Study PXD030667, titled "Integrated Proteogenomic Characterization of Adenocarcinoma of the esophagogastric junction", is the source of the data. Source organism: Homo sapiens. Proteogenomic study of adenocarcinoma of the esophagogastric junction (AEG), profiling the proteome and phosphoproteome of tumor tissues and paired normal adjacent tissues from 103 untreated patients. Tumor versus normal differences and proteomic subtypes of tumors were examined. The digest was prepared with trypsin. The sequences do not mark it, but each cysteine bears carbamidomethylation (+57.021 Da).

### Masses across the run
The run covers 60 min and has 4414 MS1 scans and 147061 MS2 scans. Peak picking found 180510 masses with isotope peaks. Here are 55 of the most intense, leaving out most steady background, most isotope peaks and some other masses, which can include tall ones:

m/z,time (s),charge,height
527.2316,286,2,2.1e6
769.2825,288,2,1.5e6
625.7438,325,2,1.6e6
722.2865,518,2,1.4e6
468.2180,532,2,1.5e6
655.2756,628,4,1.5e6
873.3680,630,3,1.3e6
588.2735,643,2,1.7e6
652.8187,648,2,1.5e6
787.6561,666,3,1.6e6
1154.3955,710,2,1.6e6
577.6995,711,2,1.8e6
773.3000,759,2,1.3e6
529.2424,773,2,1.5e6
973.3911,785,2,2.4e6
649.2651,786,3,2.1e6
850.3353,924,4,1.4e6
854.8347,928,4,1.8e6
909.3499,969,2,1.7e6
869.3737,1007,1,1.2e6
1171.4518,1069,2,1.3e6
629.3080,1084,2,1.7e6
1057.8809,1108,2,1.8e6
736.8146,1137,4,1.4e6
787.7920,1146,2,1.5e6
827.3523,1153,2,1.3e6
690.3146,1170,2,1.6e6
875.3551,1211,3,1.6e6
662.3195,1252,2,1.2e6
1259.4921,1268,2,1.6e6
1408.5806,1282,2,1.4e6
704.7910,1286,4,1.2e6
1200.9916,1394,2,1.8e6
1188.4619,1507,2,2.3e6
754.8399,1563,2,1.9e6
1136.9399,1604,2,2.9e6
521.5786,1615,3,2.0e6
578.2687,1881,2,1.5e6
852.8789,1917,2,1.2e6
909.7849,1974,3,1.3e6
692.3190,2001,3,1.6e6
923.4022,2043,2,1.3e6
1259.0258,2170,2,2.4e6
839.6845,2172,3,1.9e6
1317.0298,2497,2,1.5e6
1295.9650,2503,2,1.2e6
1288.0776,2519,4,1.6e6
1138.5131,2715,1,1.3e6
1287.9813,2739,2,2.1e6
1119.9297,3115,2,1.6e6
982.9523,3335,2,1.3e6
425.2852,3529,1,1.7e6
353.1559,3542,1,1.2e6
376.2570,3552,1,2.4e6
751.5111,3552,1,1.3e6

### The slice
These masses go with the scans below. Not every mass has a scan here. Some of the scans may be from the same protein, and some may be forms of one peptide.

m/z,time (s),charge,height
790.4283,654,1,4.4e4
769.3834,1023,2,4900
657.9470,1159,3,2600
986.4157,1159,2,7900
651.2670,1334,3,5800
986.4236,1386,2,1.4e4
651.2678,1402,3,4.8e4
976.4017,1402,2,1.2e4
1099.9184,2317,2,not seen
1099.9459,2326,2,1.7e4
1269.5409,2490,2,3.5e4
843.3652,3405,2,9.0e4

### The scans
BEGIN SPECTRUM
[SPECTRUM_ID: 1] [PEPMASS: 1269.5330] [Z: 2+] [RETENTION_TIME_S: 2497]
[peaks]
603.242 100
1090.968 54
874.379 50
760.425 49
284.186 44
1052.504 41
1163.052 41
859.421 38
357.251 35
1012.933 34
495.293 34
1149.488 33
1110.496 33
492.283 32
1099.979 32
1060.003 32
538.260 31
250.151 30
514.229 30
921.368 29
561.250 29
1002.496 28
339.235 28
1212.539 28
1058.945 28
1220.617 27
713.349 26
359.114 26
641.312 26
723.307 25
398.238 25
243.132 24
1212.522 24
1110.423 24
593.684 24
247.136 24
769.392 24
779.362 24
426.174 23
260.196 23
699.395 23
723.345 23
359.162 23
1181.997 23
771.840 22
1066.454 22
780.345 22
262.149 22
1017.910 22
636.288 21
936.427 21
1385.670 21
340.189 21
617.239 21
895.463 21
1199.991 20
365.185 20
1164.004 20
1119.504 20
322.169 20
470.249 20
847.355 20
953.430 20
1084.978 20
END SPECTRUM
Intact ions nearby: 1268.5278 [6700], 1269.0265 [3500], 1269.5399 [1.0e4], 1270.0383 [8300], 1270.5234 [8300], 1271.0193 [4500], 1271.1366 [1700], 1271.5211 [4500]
First choice: EIPFNEDPNPNT(ph)HSSGPST(ph)PLK - outside chance, 35%; else EIPFNEDPNPNT(ph)HSS(ph)GPSTPLK - outside chance, 15%; else EIPFNEDPNPNT(ph)HSSGPS(ph)TPLK - outside chance, 10%; else EIPFNEDPNPNT(ph)HS(ph)SGPSTPLK - outside chance, 10%
The peaks do not settle the modification site.
Marked peaks for the leading candidate: 243.132: b2 | 260.196: y2 | 339.235: y3-H2O | 340.189: b3 | 357.251: y3 | 538.260: y4 | 779.362: y7 | 847.355: y15++ | 953.430: y9 | 1017.910: y18-NH3++ | 1090.968: b20-H3PO4++

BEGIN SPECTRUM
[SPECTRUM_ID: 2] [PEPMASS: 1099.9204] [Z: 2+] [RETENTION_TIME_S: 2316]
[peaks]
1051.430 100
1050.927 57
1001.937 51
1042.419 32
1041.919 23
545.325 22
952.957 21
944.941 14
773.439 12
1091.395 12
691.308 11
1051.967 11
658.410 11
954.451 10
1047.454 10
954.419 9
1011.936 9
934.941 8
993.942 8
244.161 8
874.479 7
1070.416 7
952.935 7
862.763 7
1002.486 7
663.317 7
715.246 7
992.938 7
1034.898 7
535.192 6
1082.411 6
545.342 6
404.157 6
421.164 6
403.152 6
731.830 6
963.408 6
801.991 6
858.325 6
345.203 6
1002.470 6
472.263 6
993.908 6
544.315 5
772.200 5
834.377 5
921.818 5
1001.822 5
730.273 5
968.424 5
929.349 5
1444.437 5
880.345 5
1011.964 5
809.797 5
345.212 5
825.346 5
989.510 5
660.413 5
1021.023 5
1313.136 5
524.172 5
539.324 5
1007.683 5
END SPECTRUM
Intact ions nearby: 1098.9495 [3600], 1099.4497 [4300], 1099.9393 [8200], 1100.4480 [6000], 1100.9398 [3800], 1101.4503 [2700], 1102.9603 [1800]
First choice: S(ph)YSRQSS(ph)SS(ph)DTDLSLTPK - outside chance, 25%; else S(ph)YSRQSS(ph)S(ph)SDTDLSLTPK - outside chance, 20%; else S(ph)YSRQSSS(ph)S(ph)DTDLSLTPK - outside chance, 10%
The peaks do not settle the modification site.
Marked peaks for the leading candidate: 345.212: y3 | 545.325: y5 | 658.410: y6 | 691.308: b6-H3PO4 | 773.439: y7 | 862.763: b14-NH3++ | 874.479: y8 | 929.349: b16-H3PO4++ | 989.510: y9 | 1050.927: p-H3PO4++ | 1051.430: p-H3PO4++ isotope | 1091.395: p-NH3++

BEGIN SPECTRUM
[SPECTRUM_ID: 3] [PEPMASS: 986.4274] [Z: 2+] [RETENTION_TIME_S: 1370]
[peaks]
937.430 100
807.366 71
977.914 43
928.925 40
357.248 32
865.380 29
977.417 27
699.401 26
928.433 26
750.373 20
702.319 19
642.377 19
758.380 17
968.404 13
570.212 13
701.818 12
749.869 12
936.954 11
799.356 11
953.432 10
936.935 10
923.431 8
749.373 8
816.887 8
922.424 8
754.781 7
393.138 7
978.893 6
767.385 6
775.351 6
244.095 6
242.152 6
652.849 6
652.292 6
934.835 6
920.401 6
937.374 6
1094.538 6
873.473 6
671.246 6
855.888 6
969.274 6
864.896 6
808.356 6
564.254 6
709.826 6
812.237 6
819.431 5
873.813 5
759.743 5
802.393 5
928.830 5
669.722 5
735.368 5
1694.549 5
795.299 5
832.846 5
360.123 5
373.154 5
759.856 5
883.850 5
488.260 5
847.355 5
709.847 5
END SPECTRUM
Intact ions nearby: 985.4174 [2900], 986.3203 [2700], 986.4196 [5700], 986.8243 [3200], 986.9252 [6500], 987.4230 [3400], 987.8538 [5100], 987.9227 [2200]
First choice: NEDPNPNTHS(ph)SGPSTPLK - uncertain, 40%; else NEDPNPNTHSS(ph)GPSTPLK - outside chance, 35%; else NEDPNPNT(ph)HSSGPSTPLK - outside chance, 15%
The peaks do not settle the modification site.
Marked peaks for the leading candidate: 244.095: b2 | 357.248: y3 | 570.212: b5 | 642.377: y6 | 699.401: y7 | 701.818: y13++ | 702.319: y13++ isotope | 709.847: y14-H3PO4++ | 758.380: y15-H3PO4++ | 807.366: y15++ | 920.401: y17-H2O++ | 937.430: p-H3PO4++ | 953.432: y9 | 977.417: p-H2O++ | 977.914: p-NH3++

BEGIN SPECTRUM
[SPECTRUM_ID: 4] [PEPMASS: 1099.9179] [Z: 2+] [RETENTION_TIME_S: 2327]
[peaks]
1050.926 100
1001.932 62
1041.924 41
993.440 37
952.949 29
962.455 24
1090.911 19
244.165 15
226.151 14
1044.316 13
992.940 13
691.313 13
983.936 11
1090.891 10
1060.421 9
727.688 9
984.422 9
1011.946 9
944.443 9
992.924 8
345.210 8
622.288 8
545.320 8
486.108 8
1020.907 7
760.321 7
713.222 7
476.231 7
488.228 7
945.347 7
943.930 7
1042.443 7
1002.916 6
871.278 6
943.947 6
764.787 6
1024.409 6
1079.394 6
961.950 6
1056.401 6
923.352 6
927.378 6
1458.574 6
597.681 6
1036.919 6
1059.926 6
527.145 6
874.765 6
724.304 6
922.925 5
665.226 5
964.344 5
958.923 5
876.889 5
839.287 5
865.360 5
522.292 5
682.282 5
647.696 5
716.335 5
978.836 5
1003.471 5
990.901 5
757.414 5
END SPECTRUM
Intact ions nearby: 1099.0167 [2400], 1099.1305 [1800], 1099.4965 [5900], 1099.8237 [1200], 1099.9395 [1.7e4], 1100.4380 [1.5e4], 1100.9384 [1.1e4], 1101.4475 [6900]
First choice: SYSRQS(ph)SS(ph)S(ph)DTDLSLTPK - outside chance, 10%; else SYSRQS(ph)SS(ph)SDT(ph)DLSLTPK - outside chance, 10%; else SYSRQS(ph)S(ph)SS(ph)DTDLSLTPK - outside chance, 5%; else SYSRQS(ph)S(ph)SSDT(ph)DLSLTPK - outside chance, 5%
The peaks do not settle the modification site.
Marked peaks for the leading candidate: 244.165: y2 | 345.210: y3 | 476.231: b4-H2O | 545.320: y5 | 622.288: b5 | 691.313: b6-H3PO4 | 871.278: b14++ | 945.347: b8-H3PO4 | 1050.926: p-H3PO4++ | 1056.401: y17++ | 1090.911: p-H2O++

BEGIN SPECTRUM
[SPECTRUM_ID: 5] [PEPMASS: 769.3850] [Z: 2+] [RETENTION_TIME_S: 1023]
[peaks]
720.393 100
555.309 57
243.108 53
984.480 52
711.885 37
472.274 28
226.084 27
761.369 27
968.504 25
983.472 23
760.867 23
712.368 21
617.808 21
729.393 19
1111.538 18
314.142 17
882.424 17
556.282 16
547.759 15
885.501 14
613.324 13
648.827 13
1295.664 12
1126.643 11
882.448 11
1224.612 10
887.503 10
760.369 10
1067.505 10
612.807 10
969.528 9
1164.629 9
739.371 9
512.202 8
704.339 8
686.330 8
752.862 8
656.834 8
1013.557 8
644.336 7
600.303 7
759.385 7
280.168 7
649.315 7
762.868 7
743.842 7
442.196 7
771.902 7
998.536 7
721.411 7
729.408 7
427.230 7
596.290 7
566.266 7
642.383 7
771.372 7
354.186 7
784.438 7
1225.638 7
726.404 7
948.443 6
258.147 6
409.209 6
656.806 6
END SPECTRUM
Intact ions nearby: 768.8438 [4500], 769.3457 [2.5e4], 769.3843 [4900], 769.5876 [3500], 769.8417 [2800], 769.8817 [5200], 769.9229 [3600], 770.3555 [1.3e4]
First choice: NQALQTTKT(ph)PVEK - probable, 95%
Marked peaks: 226.084: b2-NH3 | 243.108: b2 | 258.147: y2-H2O | 314.142: b3 | 427.230: b4 | 472.274: y4 | 547.759: y9-NH3++ | 555.309: y5-H3PO4 | 556.282: y9++ | 612.807: y10++ | 712.368: y12++ | 720.393: p-H3PO4++ | 739.371: b7-H2O | 760.369: p-H2O++ | 760.867: p-NH3++ | 761.369: p-NH3++ isotope | 882.424: y7 | 885.501: y8-H3PO4 | 968.504: b9-H3PO4 | 983.472: y8 | 1013.557: y9-H3PO4 | 1111.538: y9 | 1126.643: y10-H3PO4 | 1164.629: b11-H3PO4 | 1224.612: y10 | 1295.664: y11

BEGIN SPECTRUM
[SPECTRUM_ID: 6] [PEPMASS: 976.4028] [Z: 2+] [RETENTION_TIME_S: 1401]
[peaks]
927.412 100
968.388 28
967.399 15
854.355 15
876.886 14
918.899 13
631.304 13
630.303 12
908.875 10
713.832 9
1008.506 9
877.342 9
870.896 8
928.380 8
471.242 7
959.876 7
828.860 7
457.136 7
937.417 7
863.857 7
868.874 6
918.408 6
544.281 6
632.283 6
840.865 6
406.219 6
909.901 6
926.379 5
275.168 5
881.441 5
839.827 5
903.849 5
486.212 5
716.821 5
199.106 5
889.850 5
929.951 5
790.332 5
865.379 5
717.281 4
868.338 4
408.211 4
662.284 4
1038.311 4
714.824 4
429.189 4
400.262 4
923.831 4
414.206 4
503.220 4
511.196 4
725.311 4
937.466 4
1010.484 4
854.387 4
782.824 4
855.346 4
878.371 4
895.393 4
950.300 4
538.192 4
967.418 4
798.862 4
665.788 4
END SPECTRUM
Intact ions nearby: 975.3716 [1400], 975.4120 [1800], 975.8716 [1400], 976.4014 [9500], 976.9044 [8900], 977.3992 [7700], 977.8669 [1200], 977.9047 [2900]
First choice: TPNDGS(ph)YEQHISHMQK - probable, 95%
Marked peaks: 199.106: b2 | 275.168: y2 | 406.219: y3 | 630.303: y5 | 713.832: y12-H3PO4++ | 717.281: b7-H3PO4 | 725.311: y11-H2O++ | 790.332: b14-H3PO4++ | 854.355: b15-H3PO4++ | 868.338: y14-H2O++ | 876.886: y15-H3PO4++ | 877.342: y14++ | 927.412: p-H3PO4++ | 967.399: p-H2O++ | 1008.506: y8

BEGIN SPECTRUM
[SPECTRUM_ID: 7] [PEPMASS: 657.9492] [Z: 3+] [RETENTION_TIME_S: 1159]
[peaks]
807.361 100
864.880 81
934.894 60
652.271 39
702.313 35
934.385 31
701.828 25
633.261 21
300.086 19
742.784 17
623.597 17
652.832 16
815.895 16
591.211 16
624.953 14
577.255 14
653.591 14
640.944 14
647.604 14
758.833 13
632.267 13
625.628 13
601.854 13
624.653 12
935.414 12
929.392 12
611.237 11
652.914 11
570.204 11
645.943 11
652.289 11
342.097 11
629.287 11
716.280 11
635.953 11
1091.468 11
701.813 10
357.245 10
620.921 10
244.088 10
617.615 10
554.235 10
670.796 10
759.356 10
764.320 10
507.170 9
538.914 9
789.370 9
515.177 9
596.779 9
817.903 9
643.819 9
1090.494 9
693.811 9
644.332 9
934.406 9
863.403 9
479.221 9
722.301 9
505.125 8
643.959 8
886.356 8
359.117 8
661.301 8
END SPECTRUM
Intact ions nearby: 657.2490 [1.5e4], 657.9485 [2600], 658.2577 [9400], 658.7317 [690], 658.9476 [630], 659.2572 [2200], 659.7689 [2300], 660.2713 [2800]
First choice: NEDPNPNTHSSGPS(ph)TPLK - outside chance, 30%; else NEDPNPNTHSS(ph)GPSTPLK - outside chance, 25%; else NEDPNPNTHSSGPST(ph)PLK - outside chance, 25%; else NEDPNPNTHS(ph)SGPSTPLK - outside chance, 10%
The peaks do not settle the modification site.
Marked peaks for the leading candidate: 244.088: b2 | 342.097: b3-NH3 | 357.245: y3 | 359.117: b3 | 570.204: b5 | 652.271: p-NH3+++ | 652.832: y13-H3PO4++ | 661.301: int(PNPNTH) | 701.828: y13++ | 758.833: y14++ | 807.361: y15++ | 815.895: y16-H3PO4++ | 864.880: y16++ | 929.392: y17++ | 935.414: y9-H2O | 1090.494: y10

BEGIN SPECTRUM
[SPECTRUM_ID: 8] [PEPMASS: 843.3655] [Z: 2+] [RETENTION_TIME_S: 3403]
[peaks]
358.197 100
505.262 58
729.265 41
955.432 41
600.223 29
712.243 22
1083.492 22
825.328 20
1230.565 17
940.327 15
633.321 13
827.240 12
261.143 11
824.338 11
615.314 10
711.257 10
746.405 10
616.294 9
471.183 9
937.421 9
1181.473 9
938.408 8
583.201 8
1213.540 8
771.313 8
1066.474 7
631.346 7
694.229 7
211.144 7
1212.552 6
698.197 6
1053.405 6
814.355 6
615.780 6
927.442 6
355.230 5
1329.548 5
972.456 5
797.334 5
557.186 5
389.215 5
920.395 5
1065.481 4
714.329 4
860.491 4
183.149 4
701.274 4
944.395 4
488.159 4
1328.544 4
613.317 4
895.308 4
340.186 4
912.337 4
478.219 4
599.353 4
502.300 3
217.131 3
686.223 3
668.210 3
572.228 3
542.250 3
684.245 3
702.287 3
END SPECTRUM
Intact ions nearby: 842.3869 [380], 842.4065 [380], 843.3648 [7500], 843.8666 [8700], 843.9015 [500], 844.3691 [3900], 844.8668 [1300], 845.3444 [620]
First choice: AS(ph)TDNEELLQFPLE - uncertain, 60%; else AST(ph)DNEELLQFPLE - uncertain, 40%
The peaks do not settle the modification site.
Marked peaks for the leading candidate: 183.149: int(PL-CO) | 211.144: int(PL) | 261.143: y2 | 340.186: y3-H2O | 355.230: int(LLQ) | 358.197: y3 | 389.215: int(LQF) | 471.183: b5-H3PO4 | 488.159: int(DNEE) | 502.300: int(LLQF) | 505.262: y4 | 600.223: b6-H3PO4 | 615.314: y5-H2O | 616.294: y5-NH3 | 633.321: y5 | 698.197: b6 | 729.265: b7-H3PO4 | 746.405: y6 | 827.240: b7 | 940.327: b8 | 955.432: b9-H3PO4 | 1053.405: b9 | 1083.492: b10-H3PO4 | 1181.473: b10 | 1230.565: b11-H3PO4 | 1328.544: b11 | 1329.548: b11 isotope

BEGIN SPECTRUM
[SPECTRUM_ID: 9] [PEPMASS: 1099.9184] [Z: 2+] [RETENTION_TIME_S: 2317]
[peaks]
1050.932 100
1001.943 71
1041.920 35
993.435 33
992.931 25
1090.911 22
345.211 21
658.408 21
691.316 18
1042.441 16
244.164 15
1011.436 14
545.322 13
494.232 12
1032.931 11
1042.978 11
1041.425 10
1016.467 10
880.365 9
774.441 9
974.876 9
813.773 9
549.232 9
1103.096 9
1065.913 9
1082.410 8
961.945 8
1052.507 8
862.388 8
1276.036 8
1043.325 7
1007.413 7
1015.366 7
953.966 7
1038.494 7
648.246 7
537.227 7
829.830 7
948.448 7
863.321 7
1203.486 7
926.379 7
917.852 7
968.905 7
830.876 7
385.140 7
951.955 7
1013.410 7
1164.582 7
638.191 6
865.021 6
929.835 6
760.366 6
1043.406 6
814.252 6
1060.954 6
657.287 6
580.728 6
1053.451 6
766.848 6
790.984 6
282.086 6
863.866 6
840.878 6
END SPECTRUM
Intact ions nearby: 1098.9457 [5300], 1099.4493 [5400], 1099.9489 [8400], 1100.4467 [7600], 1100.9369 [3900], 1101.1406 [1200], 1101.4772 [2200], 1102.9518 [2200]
First choice: SYSRQS(ph)SS(ph)S(ph)DTDLSLTPK - outside chance, 20%; else SYSRQS(ph)S(ph)SS(ph)DTDLSLTPK - outside chance, 15%; else SYSRQS(ph)S(ph)SSDT(ph)DLSLTPK - outside chance, 10%; else SYSRQS(ph)SS(ph)SDT(ph)DLSLTPK - outside chance, 10%
The peaks do not settle the modification site.
Marked peaks for the leading candidate: 244.164: y2 | 345.211: y3 | 494.232: b4 | 545.322: y5 | 658.408: y6 | 691.316: b6-H3PO4 | 974.876: y16++ | 1007.413: y17-H3PO4++ | 1043.325: b8 | 1050.932: p-H3PO4++ | 1090.911: p-H2O++

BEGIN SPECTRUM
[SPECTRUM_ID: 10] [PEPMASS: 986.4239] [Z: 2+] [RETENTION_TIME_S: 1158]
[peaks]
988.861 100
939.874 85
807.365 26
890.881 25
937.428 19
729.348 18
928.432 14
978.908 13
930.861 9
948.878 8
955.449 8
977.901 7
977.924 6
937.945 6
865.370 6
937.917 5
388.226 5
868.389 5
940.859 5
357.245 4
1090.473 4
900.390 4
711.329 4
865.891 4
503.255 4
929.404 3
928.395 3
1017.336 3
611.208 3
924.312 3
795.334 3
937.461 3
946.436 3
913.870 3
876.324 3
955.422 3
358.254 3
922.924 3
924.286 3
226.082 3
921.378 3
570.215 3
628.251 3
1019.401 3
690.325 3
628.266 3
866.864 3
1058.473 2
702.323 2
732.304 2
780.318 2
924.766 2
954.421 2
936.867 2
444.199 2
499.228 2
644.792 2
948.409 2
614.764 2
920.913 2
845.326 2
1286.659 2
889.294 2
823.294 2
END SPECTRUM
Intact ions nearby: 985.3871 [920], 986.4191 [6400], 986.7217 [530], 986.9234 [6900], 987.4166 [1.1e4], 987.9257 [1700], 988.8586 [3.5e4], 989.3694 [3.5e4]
First choice: NEDPNPNTHSSGPST(ph)PLK - outside chance, 15%; else NEDPNPNTHSS(ph)GPSTPLK - outside chance, 10%; else NEDPNPNTHSSGPS(ph)TPLK - outside chance, 5%; else NEDPNPNTHS(ph)SGPSTPLK - outside chance, 5%
The peaks do not settle the modification site.
Marked peaks for the leading candidate: 226.082: b2-H2O | 357.245: y3 | 570.215: b5 | 644.792: y12-NH3++ | 807.365: y15++ | 929.404: y17++ | 937.428: p-H3PO4++ | 977.924: p-NH3++ | 1019.401: b9 | 1090.473: y10

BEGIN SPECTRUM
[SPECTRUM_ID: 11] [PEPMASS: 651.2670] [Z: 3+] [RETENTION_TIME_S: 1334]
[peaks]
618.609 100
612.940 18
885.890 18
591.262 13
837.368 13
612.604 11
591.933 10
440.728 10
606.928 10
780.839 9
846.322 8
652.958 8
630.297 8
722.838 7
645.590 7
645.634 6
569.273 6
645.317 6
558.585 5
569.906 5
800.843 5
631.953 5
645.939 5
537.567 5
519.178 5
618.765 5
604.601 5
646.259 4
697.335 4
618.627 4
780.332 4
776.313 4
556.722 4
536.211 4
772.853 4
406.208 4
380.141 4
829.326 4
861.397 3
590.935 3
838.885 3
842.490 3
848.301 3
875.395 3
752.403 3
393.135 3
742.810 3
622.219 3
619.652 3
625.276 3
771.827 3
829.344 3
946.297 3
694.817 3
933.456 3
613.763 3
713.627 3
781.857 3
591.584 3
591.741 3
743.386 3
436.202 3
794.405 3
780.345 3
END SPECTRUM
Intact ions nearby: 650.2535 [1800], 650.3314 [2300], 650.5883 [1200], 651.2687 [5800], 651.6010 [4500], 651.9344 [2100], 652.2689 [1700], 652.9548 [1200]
First choice: T(ph)PNDGSYEQHISHMQK - secure, 99%
Marked peaks: 380.141: int(SYE) | 406.208: y3 | 440.728: y7++ | 569.273: y9++ | 618.609: p-H3PO4+++ | 630.297: y5 | 645.590: p-NH3+++ | 722.838: y12++ | 743.386: y6 | 771.827: y13-NH3++ | 780.345: y13++ | 837.368: y14++ | 846.322: b8-H3PO4 | 885.890: y15++

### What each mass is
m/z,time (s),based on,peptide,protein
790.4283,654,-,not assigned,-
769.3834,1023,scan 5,NQALQTTKT(ph)PVEK,C2CD5
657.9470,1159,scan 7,NEDPNPNTHSSGPS(ph)TPLK (site uncertain),C2CD5
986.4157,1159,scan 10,NEDPNPNTHSSGPST(ph)PLK (only a guess),"C2CD5, if the peptide is right"
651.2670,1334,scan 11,T(ph)PNDGSYEQHISHMQK,C2CD5
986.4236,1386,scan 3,NEDPNPNTHS(ph)SGPSTPLK (site uncertain),C2CD5
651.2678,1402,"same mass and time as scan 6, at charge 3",TPNDGS(ph)YEQHISHMQK,C2CD5
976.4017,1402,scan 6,TPNDGS(ph)YEQHISHMQK,C2CD5
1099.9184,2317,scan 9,SYSRQS(ph)SS(ph)S(ph)DTDLSLTPK (only a guess),"C2CD5, if the peptide is right"
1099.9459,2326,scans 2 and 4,S(ph)YSRQSS(ph)SS(ph)DTDLSLTPK (only a guess),"C2CD5, if the peptide is right"
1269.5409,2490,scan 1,EIPFNEDPNPNT(ph)HSSGPST(ph)PLK (only a guess),"C2CD5, if the peptide is right"
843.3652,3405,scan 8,AS(ph)TDNEELLQFPLE (site uncertain),C2CD5

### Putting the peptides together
- Scans 3, 5, 6, 7, 8 and 11: 4 peptides of C2 domain-containing protein 5 (C2CD5, Q86YS7). These scans cover residues 271-288, 601-616, 799-811 and 816-829 of its 1000 residues. Scans 1, 2, 4, 9 and 10 may belong here too.